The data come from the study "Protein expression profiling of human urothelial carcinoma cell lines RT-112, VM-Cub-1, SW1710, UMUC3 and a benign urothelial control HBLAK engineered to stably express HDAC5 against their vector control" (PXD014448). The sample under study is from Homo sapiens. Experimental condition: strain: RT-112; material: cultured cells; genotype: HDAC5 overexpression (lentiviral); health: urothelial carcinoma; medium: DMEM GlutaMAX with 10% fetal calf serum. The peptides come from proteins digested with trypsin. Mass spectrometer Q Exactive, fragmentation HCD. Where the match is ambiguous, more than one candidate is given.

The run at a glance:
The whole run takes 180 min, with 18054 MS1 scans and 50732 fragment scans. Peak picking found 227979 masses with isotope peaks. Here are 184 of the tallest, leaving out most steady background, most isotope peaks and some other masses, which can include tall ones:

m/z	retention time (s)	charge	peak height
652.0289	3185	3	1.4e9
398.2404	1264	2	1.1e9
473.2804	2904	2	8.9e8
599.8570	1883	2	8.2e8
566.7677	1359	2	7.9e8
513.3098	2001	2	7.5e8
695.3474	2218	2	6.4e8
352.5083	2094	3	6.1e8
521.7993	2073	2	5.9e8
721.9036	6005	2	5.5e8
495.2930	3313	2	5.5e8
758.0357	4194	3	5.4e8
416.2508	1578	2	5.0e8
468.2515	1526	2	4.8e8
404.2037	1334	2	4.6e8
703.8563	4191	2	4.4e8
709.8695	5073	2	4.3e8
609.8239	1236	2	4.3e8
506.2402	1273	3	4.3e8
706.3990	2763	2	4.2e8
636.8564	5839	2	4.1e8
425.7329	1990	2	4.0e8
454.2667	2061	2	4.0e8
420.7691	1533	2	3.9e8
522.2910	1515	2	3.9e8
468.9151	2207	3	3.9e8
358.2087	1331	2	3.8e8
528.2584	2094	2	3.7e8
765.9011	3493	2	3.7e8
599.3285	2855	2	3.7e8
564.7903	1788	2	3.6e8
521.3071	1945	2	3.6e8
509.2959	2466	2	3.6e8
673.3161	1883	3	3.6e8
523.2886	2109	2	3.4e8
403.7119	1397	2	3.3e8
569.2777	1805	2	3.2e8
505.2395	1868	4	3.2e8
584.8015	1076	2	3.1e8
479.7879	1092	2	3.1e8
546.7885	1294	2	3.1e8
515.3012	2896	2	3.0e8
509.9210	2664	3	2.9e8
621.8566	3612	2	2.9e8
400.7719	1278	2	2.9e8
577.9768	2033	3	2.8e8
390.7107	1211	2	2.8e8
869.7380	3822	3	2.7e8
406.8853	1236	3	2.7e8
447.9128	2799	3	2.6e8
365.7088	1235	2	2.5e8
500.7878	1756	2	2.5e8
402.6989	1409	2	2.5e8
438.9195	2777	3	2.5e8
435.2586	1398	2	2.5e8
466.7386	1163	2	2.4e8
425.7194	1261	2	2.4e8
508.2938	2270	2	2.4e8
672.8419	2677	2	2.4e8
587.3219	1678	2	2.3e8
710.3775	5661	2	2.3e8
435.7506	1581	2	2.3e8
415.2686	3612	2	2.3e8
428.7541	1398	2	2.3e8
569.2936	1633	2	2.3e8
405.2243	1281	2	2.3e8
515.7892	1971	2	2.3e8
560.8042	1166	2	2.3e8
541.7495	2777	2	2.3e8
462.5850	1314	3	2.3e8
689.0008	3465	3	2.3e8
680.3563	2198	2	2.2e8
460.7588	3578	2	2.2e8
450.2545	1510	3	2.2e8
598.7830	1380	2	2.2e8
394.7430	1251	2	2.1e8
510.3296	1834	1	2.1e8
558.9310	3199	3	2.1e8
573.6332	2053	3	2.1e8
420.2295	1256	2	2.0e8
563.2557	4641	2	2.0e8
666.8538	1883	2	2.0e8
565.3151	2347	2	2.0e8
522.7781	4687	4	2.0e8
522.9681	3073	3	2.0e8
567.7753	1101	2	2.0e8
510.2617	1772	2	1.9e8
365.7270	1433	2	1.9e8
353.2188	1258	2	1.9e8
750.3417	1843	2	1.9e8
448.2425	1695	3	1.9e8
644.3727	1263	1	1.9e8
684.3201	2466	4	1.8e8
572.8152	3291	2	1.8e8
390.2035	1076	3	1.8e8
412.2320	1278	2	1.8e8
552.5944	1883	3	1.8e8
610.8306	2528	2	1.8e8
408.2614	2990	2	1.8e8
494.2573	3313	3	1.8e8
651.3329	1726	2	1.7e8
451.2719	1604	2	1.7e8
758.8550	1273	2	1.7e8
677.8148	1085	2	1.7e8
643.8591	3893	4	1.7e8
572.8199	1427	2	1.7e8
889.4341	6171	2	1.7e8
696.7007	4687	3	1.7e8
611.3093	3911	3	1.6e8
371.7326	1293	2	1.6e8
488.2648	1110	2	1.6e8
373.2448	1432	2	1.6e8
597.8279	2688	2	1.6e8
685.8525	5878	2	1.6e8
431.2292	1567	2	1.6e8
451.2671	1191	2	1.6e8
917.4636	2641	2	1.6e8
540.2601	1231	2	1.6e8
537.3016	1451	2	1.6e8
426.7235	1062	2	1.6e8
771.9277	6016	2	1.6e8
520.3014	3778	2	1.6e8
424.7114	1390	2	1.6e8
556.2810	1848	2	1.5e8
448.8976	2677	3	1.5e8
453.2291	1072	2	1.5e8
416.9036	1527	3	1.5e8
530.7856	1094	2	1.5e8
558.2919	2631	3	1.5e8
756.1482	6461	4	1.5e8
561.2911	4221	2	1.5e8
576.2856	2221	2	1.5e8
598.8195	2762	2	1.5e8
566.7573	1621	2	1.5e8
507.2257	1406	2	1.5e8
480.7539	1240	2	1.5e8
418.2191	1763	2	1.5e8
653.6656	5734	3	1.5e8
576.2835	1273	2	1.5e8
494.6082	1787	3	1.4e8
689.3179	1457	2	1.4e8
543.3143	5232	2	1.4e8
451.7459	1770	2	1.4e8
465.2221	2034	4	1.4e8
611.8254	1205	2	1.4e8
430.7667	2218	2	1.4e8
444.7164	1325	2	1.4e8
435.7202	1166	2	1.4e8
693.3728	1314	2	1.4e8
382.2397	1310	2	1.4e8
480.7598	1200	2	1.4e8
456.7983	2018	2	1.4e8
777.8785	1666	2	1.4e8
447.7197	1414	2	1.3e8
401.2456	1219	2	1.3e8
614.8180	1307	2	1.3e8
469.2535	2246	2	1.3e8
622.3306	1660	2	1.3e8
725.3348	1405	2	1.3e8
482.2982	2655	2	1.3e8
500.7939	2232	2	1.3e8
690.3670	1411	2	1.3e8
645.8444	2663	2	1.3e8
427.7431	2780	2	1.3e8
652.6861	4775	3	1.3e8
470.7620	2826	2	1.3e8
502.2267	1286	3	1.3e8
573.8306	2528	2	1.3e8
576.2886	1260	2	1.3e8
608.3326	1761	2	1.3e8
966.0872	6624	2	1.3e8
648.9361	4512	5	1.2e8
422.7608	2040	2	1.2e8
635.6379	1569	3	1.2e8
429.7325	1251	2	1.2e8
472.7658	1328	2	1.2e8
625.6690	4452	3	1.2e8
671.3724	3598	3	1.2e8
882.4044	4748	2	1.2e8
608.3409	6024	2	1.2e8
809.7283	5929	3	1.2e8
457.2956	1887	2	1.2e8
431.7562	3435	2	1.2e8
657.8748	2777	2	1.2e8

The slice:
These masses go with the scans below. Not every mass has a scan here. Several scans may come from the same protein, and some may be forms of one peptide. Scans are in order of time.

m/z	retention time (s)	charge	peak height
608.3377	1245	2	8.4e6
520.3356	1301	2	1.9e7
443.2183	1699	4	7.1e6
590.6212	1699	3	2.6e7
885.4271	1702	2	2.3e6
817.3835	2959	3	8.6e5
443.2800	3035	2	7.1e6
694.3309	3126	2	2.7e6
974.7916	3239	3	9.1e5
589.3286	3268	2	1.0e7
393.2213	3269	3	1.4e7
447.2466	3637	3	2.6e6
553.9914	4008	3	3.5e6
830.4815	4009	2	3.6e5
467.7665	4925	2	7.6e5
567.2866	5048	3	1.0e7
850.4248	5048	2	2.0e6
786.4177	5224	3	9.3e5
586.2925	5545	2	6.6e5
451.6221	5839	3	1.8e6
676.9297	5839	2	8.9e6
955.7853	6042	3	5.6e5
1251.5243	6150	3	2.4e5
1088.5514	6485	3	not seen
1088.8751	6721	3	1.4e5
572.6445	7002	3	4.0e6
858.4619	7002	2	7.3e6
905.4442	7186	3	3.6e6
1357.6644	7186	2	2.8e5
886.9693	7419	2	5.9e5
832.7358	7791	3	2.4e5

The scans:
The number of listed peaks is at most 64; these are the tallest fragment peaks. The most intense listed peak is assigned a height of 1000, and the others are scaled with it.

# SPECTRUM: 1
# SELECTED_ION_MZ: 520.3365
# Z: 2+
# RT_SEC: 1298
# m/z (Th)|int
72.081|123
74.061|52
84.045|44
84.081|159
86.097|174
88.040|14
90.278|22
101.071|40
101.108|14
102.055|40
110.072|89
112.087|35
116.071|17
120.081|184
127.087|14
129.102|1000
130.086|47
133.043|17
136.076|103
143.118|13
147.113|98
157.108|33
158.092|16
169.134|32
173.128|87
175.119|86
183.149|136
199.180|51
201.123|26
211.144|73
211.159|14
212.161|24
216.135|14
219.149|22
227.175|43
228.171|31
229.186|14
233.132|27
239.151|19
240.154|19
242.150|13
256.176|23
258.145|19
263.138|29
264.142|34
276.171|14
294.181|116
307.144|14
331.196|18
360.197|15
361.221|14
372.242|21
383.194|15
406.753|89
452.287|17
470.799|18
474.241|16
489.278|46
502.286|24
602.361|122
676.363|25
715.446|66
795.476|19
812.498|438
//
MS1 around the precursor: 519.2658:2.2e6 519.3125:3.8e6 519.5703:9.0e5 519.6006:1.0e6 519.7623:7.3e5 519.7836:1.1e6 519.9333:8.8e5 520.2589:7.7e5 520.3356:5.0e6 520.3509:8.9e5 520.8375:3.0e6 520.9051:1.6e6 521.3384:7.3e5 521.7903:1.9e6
Matches:
1. VKPLLQVSR - almost certain, 98%
Explained peaks: V immonium 72.081, Q-NH3 immonium 84.045, K-NH3 immonium 84.081, L/I immonium 86.097, Q immonium 101.071, K immonium 101.108, R-NH3 immonium 112.087, y1-H2O 157.108, y1-NH3 158.092, y1 175.119, b2-NH3 211.144, b2 228.171, y3 361.221, y7++ 406.753, int PLLQ 452.287, y8++ 470.799, y4 489.278, y5 602.361, y6 715.446, y7-NH3 795.476, y7 812.498

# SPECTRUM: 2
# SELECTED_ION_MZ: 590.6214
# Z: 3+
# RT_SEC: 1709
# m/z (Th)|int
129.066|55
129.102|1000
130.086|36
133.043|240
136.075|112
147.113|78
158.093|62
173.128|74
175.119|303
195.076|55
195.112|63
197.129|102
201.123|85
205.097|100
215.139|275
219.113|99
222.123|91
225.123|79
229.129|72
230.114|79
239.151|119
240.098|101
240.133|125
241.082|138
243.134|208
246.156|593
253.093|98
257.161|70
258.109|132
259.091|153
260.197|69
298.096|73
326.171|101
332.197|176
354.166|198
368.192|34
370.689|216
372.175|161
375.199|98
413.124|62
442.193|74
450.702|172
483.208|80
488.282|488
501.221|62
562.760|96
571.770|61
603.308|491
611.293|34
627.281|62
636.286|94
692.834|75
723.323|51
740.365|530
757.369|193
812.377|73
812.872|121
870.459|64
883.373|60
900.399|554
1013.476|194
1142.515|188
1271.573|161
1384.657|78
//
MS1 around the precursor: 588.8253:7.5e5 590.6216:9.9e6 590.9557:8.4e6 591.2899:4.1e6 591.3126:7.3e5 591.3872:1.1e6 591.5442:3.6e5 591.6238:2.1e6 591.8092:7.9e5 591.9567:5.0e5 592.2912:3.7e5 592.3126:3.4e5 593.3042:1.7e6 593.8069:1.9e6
Matches:
1. KQELEEIC[Carbamidomethyl]HDLEAR - almost certain, 99%
Explained peaks: C(cam) immonium 133.043, y1-NH3 158.093, y1 175.119, int EL-CO 215.139, int EL-H2O 225.123, y2-NH3 229.129, int QE-CO 230.114, b2-H2O 239.151, int QE-H2O 240.098, b2-NH3 240.133, int EE-H2O 241.082, int EL 243.134, y2 246.156, int HD 253.093, b2 257.161, int QE 258.109, int EE 259.091, int C[Carbamidomethyl]H 298.096, int ELE-H2O 354.166, b3-H2O 368.192, y6++ 370.689, int ELE 372.175, y3 375.199, int C[Carbamidomethyl]HD 413.124, y7-NH3++ 442.193, y7++ 450.702, y4 488.282, int ELEE 501.221, y9-H2O++ 562.760, y9++ 571.770, y5 603.308, b5-NH3 611.293, y10-H2O++ 627.281, y10++ 636.286, y11++ 692.834, y6 740.365, b6 757.369, y13-H2O++ 812.377, y13-NH3++ 812.872, b7 870.459, y7-NH3 883.373, y7 900.399, y8 1013.476, y9 1142.515, y10 1271.573, y11 1384.657

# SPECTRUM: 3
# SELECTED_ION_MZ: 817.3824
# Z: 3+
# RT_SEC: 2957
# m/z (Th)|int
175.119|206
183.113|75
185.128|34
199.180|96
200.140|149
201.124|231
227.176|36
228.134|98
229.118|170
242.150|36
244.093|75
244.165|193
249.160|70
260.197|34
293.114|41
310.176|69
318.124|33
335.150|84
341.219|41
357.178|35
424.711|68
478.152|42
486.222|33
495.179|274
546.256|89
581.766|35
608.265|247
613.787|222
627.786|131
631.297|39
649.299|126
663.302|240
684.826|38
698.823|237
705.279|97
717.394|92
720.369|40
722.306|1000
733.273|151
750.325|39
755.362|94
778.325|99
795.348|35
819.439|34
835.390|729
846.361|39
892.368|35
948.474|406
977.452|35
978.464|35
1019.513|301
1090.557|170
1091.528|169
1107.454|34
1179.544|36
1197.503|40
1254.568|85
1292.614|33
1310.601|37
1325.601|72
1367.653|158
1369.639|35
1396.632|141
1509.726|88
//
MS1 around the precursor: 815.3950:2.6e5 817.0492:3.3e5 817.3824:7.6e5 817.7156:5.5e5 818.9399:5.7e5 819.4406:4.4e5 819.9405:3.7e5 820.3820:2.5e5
Matches:
1. [Acetyl]-AKYESDM[Oxidation]VTGGYAALINLC[Carbamidomethyl]C[Carbamidomethyl]R - less likely, 35%
2. AK[Acetyl]YESDM[Oxidation]VTGGYAALINLC[Carbamidomethyl]C[Carbamidomethyl]R - less likely, 20%
These differ only in where the modification sits.
Explained peaks, taking the likeliest candidate: y1 175.119, int VT-H2O 183.113, int AL 185.128, int LI-CO 199.180, int IN-CO 200.140, int VT 201.124, int LI 227.176, int IN 228.134, b2 242.150, int YE 293.114, y2-NH3 318.124, y2 335.150, int LIN 341.219, y3-NH3 478.152, y3 495.179, y4 608.265, y5-NH3 705.279, y5 722.306, y6 835.390, y7 948.474, b18++ 978.464, y8 1019.513, y9 1090.557, b11 1197.503, y12 1367.653

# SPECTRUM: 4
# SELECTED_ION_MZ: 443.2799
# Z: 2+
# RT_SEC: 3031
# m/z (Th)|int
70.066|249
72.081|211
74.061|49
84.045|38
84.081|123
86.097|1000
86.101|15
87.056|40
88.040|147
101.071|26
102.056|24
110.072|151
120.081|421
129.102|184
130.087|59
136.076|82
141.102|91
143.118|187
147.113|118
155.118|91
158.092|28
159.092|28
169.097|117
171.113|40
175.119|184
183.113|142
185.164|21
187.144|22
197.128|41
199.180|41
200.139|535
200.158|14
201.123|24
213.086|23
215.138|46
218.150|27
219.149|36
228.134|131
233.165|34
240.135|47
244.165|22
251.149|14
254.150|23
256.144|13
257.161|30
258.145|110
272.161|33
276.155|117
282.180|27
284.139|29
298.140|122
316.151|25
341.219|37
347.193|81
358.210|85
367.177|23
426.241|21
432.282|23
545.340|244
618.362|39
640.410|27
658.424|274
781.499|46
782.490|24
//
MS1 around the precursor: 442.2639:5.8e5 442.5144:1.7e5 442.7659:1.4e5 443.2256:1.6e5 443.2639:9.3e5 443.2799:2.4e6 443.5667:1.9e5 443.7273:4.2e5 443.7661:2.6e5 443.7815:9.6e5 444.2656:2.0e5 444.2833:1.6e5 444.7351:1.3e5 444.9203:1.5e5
Matches: unassigned

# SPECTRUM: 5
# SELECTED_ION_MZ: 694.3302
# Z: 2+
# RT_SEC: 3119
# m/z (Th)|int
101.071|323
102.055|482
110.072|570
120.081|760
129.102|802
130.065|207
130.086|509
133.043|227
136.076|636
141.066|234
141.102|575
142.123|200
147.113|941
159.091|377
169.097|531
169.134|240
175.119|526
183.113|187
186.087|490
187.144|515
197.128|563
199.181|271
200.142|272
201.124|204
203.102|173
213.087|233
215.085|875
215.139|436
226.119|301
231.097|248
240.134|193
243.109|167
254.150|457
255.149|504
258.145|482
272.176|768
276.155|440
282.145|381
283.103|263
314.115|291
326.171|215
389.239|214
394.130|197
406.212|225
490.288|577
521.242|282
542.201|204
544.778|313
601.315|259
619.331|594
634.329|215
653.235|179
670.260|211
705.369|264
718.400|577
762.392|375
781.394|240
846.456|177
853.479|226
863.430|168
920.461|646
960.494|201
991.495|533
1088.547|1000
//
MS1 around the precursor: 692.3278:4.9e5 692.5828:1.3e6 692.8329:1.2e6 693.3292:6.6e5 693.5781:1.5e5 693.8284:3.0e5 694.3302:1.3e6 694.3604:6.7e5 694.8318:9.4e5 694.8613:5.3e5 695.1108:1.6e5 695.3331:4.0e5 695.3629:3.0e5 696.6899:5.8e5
Matches:
1. C[Pyro-carbamidomethyl]VANNQVETLEK - more likely than not, 70%
Explained peaks: Q immonium 101.071, E immonium 102.055, y1-H2O 129.102, y1-NH3 130.086, y1 147.113, a2 215.085, y2-H2O 258.145, y2 276.155, b3 314.115, y3 389.239, y4 490.288, b5 542.201, y5-H2O 601.315, y5 619.331, b6-NH3 653.235, b6 670.260, y6 718.400, y7 846.456, y8 960.494

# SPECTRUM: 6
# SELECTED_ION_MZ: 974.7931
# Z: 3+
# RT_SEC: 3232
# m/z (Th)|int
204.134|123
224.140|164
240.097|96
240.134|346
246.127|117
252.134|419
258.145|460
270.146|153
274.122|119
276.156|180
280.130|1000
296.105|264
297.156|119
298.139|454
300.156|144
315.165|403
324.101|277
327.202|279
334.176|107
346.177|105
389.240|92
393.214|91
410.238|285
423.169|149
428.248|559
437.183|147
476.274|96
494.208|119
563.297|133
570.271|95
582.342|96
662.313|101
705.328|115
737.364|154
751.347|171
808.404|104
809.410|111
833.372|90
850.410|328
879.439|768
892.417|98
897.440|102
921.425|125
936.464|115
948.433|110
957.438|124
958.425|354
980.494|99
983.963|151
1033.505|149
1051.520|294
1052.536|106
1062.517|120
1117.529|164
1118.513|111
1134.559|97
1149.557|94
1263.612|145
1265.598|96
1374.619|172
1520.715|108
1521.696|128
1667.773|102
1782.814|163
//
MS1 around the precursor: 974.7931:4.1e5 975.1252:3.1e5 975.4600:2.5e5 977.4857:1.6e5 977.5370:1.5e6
Matches:
1. [Carbamidomethyl]-EKLC[Carbamidomethyl]YVALDFEQEMAMVASSSSLEK - about even, 40%
Explained peaks: y2-H2O 258.145, y2 276.156, b2-H2O 297.156, b2-NH3 298.139, int ALD 300.156, b2 315.165, int YVA 334.176, y3 389.240, b3-H2O 410.238, int C[Carbamidomethyl]YV 423.169, b3 428.248, int LC[Carbamidomethyl]Y 437.183, y4 476.274, int C[Carbamidomethyl]YVA 494.208, y5 563.297, b4-H2O 570.271, y7 737.364, b5 751.347, y8 808.404, b6-NH3 833.372, b6 850.410, b9 1149.557

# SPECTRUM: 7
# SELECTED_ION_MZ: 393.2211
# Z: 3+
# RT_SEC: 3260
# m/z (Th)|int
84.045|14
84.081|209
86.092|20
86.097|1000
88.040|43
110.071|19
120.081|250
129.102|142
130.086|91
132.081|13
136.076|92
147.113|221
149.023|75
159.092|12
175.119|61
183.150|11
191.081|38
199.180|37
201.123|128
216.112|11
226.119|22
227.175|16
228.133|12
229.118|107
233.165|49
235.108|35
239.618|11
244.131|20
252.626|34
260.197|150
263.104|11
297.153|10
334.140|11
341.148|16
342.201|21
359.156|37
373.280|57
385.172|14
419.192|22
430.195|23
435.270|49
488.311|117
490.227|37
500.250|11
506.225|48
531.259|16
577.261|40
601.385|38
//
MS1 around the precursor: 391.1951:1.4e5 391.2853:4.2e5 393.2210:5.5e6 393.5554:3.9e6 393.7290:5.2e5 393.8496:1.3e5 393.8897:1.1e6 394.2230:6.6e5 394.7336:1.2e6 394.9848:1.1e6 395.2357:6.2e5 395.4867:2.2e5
Matches:
1. DKDFAIDIIK - almost certain, 99%
Explained peaks: K-NH3 immonium 84.081, L/I immonium 86.097, a1 88.040, F immonium 120.081, y1-H2O 129.102, y1-NH3 130.086, y1 147.113, int II-CO 199.180, int ID-CO 201.123, b2-H2O 226.119, int II 227.175, int ID 229.118, int DF-CO 235.108, b2 244.131, y2 260.197, int DF 263.104, int DFA 334.140, b3-H2O 341.148, int IDI 342.201, b3 359.156, y3 373.280, y4 488.311, b4 506.225, b5 577.261

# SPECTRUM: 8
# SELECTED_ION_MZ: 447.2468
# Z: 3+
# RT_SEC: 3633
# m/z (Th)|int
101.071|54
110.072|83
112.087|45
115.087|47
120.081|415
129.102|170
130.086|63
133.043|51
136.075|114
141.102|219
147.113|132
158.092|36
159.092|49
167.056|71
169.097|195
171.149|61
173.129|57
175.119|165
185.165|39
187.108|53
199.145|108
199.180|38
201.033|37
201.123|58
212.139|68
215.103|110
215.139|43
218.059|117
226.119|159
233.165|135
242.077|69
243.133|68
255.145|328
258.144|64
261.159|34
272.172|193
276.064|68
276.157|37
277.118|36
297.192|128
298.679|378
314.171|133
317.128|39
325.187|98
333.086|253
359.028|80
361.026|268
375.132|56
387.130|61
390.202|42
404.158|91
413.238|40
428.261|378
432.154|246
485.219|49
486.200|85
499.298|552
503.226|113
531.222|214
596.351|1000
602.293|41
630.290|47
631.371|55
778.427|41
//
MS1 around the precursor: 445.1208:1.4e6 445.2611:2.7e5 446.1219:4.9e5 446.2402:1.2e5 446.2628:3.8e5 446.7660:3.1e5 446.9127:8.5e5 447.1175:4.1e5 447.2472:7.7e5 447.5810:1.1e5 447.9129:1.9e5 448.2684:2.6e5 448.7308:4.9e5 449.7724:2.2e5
Matches:
1. KQMQDIPINPR - about even, 55%
Explained peaks: Q immonium 101.071, R-NH3 immonium 112.087, b2-H2O++ 120.081, y1-NH3 158.092, y1 175.119, y2-NH3 255.145, y2 272.172, y5++ 298.679, int PIN 325.187, int MQD 375.132, y4 499.298, y5 596.351

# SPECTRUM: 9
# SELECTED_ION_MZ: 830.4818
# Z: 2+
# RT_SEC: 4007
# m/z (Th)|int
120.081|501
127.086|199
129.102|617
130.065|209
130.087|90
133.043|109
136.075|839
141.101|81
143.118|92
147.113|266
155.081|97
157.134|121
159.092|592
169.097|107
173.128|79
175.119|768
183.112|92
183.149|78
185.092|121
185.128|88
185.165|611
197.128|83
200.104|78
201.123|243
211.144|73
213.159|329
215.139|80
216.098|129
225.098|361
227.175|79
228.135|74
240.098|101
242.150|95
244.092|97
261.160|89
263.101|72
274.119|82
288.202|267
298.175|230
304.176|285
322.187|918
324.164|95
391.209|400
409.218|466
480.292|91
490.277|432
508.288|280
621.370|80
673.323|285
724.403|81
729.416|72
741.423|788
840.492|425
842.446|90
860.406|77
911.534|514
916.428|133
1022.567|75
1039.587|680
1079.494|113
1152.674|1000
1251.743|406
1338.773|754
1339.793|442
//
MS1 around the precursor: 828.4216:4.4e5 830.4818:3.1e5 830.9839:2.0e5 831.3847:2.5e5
Matches:
1. ALHSVLQAVPLNELR - almost certain, 99%
Explained peaks: a2 157.134, y1 175.119, int PL-CO 183.149, b2 185.128, int VL-CO 185.165, int VP 197.128, int QA 200.104, int PL 211.144, int VL 213.159, int NE-CO 216.098, int HS 225.098, int LN 228.135, int LQ 242.150, int NE 244.092, y2 288.202, b3-H2O 304.176, b3 322.187, int HSV 324.164, b4-H2O 391.209, b4 409.218, a5 480.292, b5-H2O 490.277, b5 508.288, b6 621.370, y6-NH3 724.403, y13-H2O++ 729.416, y6 741.423, y7 840.492, y8 911.534, y9-NH3 1022.567, y9 1039.587, y10 1152.674, y11 1251.743, y12 1338.773

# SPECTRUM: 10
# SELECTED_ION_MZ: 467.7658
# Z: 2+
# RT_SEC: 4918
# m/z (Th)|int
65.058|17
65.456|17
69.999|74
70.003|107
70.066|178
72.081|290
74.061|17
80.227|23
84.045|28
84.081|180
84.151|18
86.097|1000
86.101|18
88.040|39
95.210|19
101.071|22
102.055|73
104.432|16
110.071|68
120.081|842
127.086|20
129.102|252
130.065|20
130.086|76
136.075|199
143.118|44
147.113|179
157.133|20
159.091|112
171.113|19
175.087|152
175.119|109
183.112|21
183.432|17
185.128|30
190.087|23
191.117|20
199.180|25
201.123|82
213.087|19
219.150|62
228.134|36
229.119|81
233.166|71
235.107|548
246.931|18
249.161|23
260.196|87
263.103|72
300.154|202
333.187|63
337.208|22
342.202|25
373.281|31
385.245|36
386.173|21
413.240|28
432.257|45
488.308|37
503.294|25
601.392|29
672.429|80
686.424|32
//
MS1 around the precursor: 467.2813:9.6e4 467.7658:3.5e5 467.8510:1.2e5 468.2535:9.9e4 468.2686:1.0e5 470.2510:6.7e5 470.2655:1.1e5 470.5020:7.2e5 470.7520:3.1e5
Relative to scan 7, this peptide measures about 243.12 Da lighter. Shared peaks include scan 7's y1, y2, y3 and y4. Shifted by that mass: that scan's b4 to 263.103 (b2 here).
Matches:
1. DFAIDIIK - almost certain, 99%
Explained peaks: K-NH3 immonium 84.081, L/I immonium 86.097, a1 88.040, F immonium 120.081, y1-H2O 129.102, y1-NH3 130.086, y1 147.113, int AI-CO 157.133, int AI 185.128, int ID-CO 201.123, int ID 229.119, a2 235.107, y2 260.196, b2 263.103, int AID 300.154, int IDI 342.202, y3 373.281, int AIDI 413.240, y4 488.308, y5 601.392, y6 672.429

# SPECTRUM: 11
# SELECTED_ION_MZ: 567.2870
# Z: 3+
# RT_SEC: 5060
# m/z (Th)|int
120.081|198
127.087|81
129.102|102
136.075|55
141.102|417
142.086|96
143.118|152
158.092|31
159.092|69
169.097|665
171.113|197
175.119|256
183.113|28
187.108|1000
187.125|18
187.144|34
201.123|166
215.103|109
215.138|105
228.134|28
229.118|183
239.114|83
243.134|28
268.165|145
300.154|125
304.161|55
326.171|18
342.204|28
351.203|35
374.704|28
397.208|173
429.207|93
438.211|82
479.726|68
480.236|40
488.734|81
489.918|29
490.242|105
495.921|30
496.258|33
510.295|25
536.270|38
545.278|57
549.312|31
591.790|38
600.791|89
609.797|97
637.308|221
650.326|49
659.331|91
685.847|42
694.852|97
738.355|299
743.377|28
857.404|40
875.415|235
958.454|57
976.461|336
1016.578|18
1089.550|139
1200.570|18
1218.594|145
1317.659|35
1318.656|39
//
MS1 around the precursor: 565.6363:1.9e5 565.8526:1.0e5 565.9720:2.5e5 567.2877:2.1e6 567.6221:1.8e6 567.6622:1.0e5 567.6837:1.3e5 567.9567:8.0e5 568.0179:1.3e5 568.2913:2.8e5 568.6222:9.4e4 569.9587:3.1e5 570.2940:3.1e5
Matches:
1. DVPAVEITHTFWER - almost certain, 99%
Explained peaks: F immonium 120.081, int PA-CO 141.102, int AV-CO 143.118, y1-NH3 158.092, W immonium 159.092, int PA 169.097, int AV 171.113, y1 175.119, a2 187.108, int IT-CO 187.144, int VE-CO 201.123, b2 215.103, int IT 215.138, int VE 229.118, int TH 239.114, int EI 243.134, int VPA 268.165, int AVE 300.154, y2 304.161, int VEI 342.204, int PAVE 397.208, y6-H2O++ 429.207, y6++ 438.211, y7-H2O++ 479.726, y7++ 488.734, y3 490.242, y12+++ 495.921, y12+++ isotope 496.258, int PAVEI 510.295, y8-H2O++ 536.270, y8++ 545.278, y9-H2O++ 600.791, y9++ 609.797, y4 637.308, y10-H2O++ 650.326, y10++ 659.331, y11-H2O++ 685.847, y11++ 694.852, y5 738.355, y12++ 743.377, y6-H2O 857.404, y6 875.415, y7-H2O 958.454, y7 976.461, y8 1089.550, y9-H2O 1200.570, y9 1218.594, y10 1317.659, y10 isotope 1318.656

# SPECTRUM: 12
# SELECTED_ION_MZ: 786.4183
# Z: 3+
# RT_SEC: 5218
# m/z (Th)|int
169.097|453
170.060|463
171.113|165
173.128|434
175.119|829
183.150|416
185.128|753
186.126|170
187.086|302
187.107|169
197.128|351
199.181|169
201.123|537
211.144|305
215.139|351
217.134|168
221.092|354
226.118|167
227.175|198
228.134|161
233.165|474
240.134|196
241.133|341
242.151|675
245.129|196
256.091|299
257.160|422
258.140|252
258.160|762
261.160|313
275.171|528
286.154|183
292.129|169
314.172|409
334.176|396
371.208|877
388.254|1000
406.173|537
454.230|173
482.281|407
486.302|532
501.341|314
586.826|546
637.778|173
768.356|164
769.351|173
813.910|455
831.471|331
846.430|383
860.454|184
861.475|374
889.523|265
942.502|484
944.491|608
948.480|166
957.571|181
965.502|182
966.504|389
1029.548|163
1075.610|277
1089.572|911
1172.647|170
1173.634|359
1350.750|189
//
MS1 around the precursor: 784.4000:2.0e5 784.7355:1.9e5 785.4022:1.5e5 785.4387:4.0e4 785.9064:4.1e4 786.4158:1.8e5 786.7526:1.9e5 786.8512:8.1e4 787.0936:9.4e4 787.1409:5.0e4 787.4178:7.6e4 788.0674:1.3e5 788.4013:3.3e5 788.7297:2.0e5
Matches:
1. AIWVTGWGHTQYGGTGALILQK - highly likely, 90%
Explained peaks: b2 185.128, y2-H2O 257.160, y2 275.171, b3 371.208, y3 388.254, y4 501.341, y18++ 944.491, y10 957.571

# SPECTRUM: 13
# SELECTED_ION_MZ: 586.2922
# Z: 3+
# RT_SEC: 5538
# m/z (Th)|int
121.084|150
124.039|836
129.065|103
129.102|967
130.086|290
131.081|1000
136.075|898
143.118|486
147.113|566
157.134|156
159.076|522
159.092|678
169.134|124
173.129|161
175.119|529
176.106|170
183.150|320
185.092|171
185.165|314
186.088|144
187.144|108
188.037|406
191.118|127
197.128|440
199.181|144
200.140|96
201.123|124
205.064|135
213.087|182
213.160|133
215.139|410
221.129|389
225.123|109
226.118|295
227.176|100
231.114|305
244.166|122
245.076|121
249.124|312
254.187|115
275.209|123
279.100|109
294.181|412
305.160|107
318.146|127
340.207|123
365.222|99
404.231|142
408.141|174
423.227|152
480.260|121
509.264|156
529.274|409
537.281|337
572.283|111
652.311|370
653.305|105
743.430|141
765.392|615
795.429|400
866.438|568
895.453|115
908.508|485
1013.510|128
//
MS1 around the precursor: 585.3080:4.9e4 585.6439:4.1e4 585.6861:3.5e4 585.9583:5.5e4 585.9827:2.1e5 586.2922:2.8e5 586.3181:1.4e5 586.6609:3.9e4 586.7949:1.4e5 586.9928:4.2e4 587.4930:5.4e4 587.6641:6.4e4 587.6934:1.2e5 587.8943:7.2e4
Matches: no peptide assigned

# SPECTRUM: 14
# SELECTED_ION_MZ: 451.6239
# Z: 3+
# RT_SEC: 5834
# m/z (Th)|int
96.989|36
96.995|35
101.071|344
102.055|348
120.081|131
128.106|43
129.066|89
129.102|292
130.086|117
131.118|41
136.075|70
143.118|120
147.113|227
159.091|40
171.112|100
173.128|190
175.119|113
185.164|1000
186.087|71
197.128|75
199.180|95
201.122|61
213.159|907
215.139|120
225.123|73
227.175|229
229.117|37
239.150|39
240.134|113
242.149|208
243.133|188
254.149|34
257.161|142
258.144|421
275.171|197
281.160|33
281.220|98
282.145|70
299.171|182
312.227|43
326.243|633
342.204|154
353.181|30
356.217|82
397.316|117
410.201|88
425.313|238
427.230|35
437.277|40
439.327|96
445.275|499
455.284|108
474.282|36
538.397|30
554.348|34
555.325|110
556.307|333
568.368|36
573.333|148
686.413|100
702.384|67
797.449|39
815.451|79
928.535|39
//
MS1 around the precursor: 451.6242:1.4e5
Matches:
1. VLLVLELQGLQK - almost certain, 99%
Explained peaks: Q immonium 101.071, E immonium 102.055, y1-H2O 129.102, y1-NH3 130.086, int GL-CO 143.118, y1 147.113, int GL 171.112, a2 185.164, int QG 186.087, int LL-CO 199.180, b2 213.159, int LE-CO 215.139, int LE-H2O 225.123, int LL 227.175, int LQ 242.149, int LE 243.133, y2-H2O 257.161, y2-NH3 258.144, y2 275.171, int LQG 299.171, b3 326.243, int VLE 342.204, int LEL 356.217, a4 397.316, b4 425.313, int QGLQ 427.230, int LLVL 439.327, y4 445.275, int LVLE 455.284, b5 538.397, y5-NH3 556.307, y5 573.333, y6 686.413, y7-H2O 797.449, y7 815.451, y8 928.535

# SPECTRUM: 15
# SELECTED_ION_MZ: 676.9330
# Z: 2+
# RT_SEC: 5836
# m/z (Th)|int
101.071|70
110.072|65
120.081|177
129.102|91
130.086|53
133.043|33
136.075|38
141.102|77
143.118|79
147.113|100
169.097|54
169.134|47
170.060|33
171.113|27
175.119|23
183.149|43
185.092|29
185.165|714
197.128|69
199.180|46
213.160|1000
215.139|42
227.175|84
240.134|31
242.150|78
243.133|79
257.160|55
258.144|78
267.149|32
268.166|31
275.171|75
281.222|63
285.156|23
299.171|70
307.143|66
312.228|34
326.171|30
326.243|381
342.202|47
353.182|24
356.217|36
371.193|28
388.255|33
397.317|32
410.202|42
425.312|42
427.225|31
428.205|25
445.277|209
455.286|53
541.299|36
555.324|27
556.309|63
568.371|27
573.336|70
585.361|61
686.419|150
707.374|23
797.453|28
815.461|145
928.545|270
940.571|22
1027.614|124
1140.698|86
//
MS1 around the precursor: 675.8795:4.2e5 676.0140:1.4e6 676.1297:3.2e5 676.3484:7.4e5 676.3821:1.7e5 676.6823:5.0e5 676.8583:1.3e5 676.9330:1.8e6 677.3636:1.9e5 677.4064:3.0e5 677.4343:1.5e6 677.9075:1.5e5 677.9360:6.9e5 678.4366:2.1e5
Same neutral mass as scan 14, at another charge and at about the same time. Recurring here: that scan's b4, y1, y2, y4, y5, y6, y7 and y8.
Matches:
1. VLLVLELQGLQK - almost certain, 99%
Explained peaks: Q immonium 101.071, y1-H2O 129.102, y1-NH3 130.086, int GL-CO 143.118, y1 147.113, int GL 171.113, a2 185.165, int LL-CO 199.180, b2 213.160, int LE-CO 215.139, int LL 227.175, int LQ 242.150, int LE 243.133, y2-H2O 257.160, y2-NH3 258.144, y2 275.171, int LQG 299.171, b3 326.243, int VLE 342.202, int ELQ-H2O 353.182, int LEL 356.217, int ELQ 371.193, y3 388.255, a4 397.317, b4 425.312, y4 445.277, int LVLE 455.286, y5-NH3 556.309, y5 573.336, y6 686.419, y7-H2O 797.453, y7 815.461, y8 928.545, y9 1027.614, y10 1140.698

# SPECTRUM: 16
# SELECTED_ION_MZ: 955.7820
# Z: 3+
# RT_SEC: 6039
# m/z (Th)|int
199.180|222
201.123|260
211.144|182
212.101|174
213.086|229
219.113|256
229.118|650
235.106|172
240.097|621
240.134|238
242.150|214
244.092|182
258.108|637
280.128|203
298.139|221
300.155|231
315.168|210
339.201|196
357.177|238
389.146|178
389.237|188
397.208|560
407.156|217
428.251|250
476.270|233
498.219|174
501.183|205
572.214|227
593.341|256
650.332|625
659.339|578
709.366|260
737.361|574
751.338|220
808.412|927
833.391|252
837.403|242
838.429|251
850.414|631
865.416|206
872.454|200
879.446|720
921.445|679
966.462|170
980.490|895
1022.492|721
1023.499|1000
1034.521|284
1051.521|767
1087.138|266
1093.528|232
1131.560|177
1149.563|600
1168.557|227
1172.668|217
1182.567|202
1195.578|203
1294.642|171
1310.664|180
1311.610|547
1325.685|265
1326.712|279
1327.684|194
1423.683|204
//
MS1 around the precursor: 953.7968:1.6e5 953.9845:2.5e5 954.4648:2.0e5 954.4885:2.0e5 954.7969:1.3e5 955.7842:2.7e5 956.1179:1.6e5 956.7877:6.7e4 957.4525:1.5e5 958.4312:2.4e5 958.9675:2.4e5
Matches:
1. EKLC[Carbamidomethyl]YVALDFEQEMAMVASSSSLEK - about even, 60%
Explained peaks: b2-H2O 240.134, y3 389.237, y4 476.270, y6 650.332, y7 737.361

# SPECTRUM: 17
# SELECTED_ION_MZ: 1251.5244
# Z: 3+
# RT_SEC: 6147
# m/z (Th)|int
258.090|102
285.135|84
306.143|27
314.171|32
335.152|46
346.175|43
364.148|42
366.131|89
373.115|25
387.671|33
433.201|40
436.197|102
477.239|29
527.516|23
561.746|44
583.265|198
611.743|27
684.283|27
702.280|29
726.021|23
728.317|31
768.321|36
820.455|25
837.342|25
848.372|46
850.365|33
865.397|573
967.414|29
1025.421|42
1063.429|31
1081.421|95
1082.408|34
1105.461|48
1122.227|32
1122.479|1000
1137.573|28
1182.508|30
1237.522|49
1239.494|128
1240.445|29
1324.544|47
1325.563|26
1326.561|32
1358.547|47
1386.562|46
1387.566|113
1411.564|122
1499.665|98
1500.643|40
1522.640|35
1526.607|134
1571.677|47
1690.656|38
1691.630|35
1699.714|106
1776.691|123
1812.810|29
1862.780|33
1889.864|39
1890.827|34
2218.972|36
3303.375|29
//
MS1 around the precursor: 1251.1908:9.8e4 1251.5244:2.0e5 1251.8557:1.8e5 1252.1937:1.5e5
Matches:
1. FHSDQSYTDTGFLAEYLSYDSSDPC[Carbamidomethyl]PGQFTC[Carbamidomethyl]R at M+1 - almost certain, 99%
Explained peaks: int PC[Carbamidomethyl] 258.090, b2 285.135, int TGF 306.143, int LAE 314.171, y2 335.152, int AEY 364.148, int SYD 366.131, int DPC[Carbamidomethyl] 373.115, y7++ 433.201, y3 436.197, y9++ 561.746, y4 583.265, b11-NH3++ 611.743, b6-H2O 684.283, b6 702.280, y7-NH3 848.372, b15++ 850.365, y7 865.397, y8 1025.421, b9-H2O 1063.429, b9 1081.421, y9-NH3 1105.461, y9 1122.479, y10 1237.522, b11 1239.494, y11 1324.544, b12 1386.562, b12 isotope 1387.566, y12 1411.564, b13 1499.665, y13 1526.607, b15 1699.714, y15 1776.691, b16 1862.780

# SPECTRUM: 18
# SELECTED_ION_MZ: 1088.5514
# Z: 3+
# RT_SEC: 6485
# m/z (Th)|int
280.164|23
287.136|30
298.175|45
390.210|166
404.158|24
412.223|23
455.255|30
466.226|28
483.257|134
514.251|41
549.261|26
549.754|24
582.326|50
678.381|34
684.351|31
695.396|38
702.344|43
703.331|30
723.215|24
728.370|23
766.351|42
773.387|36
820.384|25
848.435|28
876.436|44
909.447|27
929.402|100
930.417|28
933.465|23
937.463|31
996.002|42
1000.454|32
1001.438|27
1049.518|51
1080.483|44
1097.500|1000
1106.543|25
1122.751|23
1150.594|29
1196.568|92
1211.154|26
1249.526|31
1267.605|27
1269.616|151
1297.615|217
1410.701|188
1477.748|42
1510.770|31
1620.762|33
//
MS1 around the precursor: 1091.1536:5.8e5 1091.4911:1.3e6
Matches:
1. MKETAEAYLGQPVKHAVITVPAYFNDSQR - highly likely, 90%
Explained peaks: int TVP-H2O 280.164, int TVP 298.175, y3 390.210, y6 766.351, y7 929.402, y8 1000.454, y9-NH3 1080.483, y9 1097.500, y10 1196.568, y11 1297.615, y12 1410.701

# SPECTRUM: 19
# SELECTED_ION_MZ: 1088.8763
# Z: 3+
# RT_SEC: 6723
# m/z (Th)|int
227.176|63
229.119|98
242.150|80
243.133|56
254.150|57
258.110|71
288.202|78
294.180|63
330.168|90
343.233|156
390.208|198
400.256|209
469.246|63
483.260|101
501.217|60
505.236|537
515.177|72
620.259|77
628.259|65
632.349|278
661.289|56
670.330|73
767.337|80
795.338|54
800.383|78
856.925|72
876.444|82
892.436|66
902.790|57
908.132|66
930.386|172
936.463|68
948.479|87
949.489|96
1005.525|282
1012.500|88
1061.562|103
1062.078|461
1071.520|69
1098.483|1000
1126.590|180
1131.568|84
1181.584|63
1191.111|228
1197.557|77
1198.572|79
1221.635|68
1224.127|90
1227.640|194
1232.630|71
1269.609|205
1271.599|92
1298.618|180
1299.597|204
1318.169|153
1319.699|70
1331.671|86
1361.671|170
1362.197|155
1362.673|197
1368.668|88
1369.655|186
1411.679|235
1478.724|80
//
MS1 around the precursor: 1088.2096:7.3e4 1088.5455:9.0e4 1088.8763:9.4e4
Against scan 18, this peptide measures about 0.97 Da heavier. The peaks in common include scan 18's y3. Shifted by that mass: scan 18's y6 to 767.337, y7 to 930.386, y9 to 1098.483, y10 to 1197.557, y11 to 1298.618.
Matches:
1. MKETAEAYLGQPVKHAVITVPAYFN[Deamidated]DSQR - highly likely, 90%
Explained peaks: y3 390.208, y8++ 501.217, y4 505.236, y5 620.259, y6 767.337, y7 930.386, y9 1098.483, y10 1197.557, y11 1298.618, y12 1411.679

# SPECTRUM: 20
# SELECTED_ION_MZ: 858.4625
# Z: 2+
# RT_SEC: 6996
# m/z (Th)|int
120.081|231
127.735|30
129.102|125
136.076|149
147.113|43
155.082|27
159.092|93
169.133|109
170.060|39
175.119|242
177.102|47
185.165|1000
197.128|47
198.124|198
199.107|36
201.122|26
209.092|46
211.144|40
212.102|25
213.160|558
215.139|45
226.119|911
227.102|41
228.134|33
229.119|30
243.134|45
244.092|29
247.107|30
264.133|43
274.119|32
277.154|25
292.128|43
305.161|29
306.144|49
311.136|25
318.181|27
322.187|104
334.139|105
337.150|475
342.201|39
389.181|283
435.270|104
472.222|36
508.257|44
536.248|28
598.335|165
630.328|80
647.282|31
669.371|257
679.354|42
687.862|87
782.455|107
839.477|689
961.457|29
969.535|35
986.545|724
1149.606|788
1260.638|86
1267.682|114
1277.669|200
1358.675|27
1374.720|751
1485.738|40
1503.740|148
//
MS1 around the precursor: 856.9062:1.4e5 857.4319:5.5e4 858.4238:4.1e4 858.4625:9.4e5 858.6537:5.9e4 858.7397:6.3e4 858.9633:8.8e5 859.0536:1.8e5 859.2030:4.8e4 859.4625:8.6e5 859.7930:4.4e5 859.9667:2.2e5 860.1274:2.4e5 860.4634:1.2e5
Matches:
1. VIEPQYFGLAYLFR - almost certain, 99%
Explained peaks: F immonium 120.081, Y immonium 136.076, y1 175.119, a2 185.165, int PQ-CO 198.124, int EP-CO 199.107, int EP-H2O 209.092, b2 213.160, int IE-CO 215.139, int PQ 226.119, int EP 227.102, int IE 243.134, int QY-CO 264.133, int YL 277.154, int QY 292.128, y2-NH3 305.161, int YF 311.136, int FGL 318.181, y2 322.187, b3 342.201, int PQY 389.181, y3 435.270, int PQYF 536.248, y4 598.335, y5 669.371, y11-NH3++ 679.354, y11++ 687.862, y6 782.455, y7 839.477, y8 986.545, y9 1149.606, y10-NH3 1260.638, y10 1277.669, y11 1374.720, y12-H2O 1485.738

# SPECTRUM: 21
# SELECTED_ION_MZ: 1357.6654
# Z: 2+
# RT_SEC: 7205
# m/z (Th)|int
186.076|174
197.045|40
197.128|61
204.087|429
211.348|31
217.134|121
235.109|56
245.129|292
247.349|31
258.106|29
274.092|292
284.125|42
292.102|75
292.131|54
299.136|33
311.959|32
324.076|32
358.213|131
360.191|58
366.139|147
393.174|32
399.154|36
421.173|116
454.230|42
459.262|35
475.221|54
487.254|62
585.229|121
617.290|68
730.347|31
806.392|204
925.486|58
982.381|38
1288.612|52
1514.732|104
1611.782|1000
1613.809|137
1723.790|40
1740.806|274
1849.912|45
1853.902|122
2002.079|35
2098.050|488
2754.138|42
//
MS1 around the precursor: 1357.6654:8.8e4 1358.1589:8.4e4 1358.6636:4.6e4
Matches:
1. YAGEPVPFIEPPESFEFYAQQLR - highly likely, 90%
Explained peaks: int PV 197.128, int PF-CO 217.134, b2 235.109, int PF 245.129, int GEP 284.125, b3 292.131, int PFI 358.213, a4 393.174, b4 421.173, int PFIE 487.254, b6 617.290, y13++ 806.392, y7 925.486, y10 1288.612, y12 1514.732, y13 1611.782, y14-NH3 1723.790, y14 1740.806, y15 1853.902, y17 2098.050

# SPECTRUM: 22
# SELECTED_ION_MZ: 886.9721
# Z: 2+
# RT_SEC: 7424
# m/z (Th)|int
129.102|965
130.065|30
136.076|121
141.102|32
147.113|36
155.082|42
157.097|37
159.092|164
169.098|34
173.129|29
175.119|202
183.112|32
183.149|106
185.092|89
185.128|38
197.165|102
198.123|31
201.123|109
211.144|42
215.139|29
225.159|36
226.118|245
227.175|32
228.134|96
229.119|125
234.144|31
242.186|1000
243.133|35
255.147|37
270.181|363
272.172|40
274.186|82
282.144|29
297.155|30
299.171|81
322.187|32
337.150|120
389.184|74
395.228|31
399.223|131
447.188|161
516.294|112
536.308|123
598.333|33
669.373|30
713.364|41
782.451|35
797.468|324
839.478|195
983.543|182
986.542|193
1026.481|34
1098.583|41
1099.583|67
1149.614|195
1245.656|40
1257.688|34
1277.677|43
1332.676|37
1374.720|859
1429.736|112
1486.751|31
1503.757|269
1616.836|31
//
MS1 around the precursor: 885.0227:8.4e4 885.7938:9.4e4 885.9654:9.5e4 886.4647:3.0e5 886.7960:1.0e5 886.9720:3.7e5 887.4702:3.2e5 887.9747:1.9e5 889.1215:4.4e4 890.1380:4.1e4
Relative to scan 20, the neutral mass is about 57.02 Da heavier. The peaks in common include that scan's y4, y5, y6, y7, y8, y9, y10 and y11. Shifted by that mass: scan 20's b2 to 270.181, b3 to 399.223.
Matches:
1. [Carbamidomethyl]-VIEPQYFGLAYLFR - highly likely, 85%
Explained peaks: a1 129.102, Y immonium 136.076, b1 157.097, y1 175.119, int LA 185.128, int PQ-CO 198.123, int IE-CO 215.139, int PQ 226.118, a2 242.186, int IE 243.133, b2 270.181, y2 322.187, int PQY 389.184, b3 399.223, y4 598.333, y5 669.373, y6 782.451, y7 839.478, y8 986.542, y9 1149.614, y10 1277.677, y11 1374.720, y12-NH3 1486.751, y12 1503.757, y13 1616.836

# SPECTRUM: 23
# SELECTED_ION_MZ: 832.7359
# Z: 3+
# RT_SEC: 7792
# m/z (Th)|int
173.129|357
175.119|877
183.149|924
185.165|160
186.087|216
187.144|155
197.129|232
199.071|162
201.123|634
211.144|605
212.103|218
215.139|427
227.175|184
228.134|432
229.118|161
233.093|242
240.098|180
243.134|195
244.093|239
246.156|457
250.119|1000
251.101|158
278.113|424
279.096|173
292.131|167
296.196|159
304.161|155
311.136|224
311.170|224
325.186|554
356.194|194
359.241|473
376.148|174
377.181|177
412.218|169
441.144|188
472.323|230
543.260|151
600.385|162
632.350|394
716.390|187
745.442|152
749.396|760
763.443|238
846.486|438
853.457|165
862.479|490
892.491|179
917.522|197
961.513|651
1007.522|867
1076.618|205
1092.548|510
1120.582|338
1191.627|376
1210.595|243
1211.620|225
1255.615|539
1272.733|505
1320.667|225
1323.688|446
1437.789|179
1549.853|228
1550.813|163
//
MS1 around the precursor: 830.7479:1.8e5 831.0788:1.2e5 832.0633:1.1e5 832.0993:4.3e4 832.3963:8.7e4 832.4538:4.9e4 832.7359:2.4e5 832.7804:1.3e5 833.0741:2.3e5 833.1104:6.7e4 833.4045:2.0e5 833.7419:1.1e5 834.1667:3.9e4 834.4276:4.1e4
Matches:
1. GADFDSWGQLVEAIDEYQILAR - highly likely, 90%
Explained peaks: y1 175.119, b3 244.093, y2 246.156, y3 359.241, y4 472.323, y5 600.385, y6 763.443, y7 892.491, y8 1007.522, y9 1120.582, y10 1191.627, y11 1320.667

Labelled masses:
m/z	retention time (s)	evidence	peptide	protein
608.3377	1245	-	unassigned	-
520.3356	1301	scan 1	VKPLLQVSR	MYH9
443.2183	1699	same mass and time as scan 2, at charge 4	KQELEEIC[Carbamidomethyl]HDLEAR	MYH9
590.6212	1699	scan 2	KQELEEIC[Carbamidomethyl]HDLEAR	MYH9
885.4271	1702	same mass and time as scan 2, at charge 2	KQELEEIC[Carbamidomethyl]HDLEAR	MYH9
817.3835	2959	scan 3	[Acetyl]-AKYESDM[Oxidation]VTGGYAALINLC[Carbamidomethyl]C[Carbamidomethyl]R (only a guess)	LRPPRC, if the peptide is right
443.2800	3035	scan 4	unassigned	-
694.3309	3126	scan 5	C[Pyro-carbamidomethyl]VANNQVETLEK (uncertain)	LRPPRC, if the peptide is right
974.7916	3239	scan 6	[Carbamidomethyl]-EKLC[Carbamidomethyl]YVALDFEQEMAMVASSSSLEK (only a guess)	POTEJ, if the peptide is right
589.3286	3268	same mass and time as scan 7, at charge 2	DKDFAIDIIK	PPA1
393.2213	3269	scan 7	DKDFAIDIIK	PPA1
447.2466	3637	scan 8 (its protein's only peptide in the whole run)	KQMQDIPINPR (uncertain)	POLI, if the peptide is right (rests on one peptide)
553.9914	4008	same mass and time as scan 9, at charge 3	ALHSVLQAVPLNELR	PSMD5
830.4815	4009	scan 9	ALHSVLQAVPLNELR	PSMD5
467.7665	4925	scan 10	DFAIDIIK	PPA1
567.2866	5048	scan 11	DVPAVEITHTFWER	MAOA
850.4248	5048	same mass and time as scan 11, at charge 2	DVPAVEITHTFWER	MAOA
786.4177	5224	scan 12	AIWVTGWGHTQYGGTGALILQK	ST14
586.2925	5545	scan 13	unassigned	-
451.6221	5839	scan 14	VLLVLELQGLQK	GANAB
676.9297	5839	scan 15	VLLVLELQGLQK	GANAB
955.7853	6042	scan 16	EKLC[Carbamidomethyl]YVALDFEQEMAMVASSSSLEK (uncertain)	POTEJ, if the peptide is right
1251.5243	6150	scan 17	FHSDQSYTDTGFLAEYLSYDSSDPC[Carbamidomethyl]PGQFTC[Carbamidomethyl]R at M+1	ST14
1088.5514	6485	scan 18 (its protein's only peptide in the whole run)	MKETAEAYLGQPVKHAVITVPAYFNDSQR	HSPA6 (rests on one peptide)
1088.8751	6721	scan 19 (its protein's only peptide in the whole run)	MKETAEAYLGQPVKHAVITVPAYFN[Deamidated]DSQR	HSPA6 (rests on one peptide)
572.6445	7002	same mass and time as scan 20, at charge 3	VIEPQYFGLAYLFR	LRPPRC
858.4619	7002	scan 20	VIEPQYFGLAYLFR	LRPPRC
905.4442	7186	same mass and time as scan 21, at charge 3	YAGEPVPFIEPPESFEFYAQQLR	LRPPRC
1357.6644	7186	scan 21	YAGEPVPFIEPPESFEFYAQQLR	LRPPRC
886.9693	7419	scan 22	[Carbamidomethyl]-VIEPQYFGLAYLFR	LRPPRC
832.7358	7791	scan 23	GADFDSWGQLVEAIDEYQILAR	AIDA

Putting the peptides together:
- Scans 1 and 2: 2 peptides of Myosin-9 (MYH9, P35579). These scans cover residues 834-842 and 910-923 of its 1960 residues.
- Scans 7 and 10: 2 peptides of Inorganic pyrophosphatase (PPA1, Q15181). These scans cover residues 212-221 of its 289 residues.
- Scans 12 and 17: 2 peptides of Suppressor of tumorigenicity 14 protein (ST14, Q9Y5Y6). These scans cover residues 429-460 and 744-765 of its 855 residues.
- Scans 20, 21 and 22: 2 peptides of Leucine-rich PPR motif-containing protein, mitochondrial (LRPPRC, P42704). These scans cover residues 1210-1223 and 1365-1387 of its 1394 residues. Scans 3 and 5 may belong here too.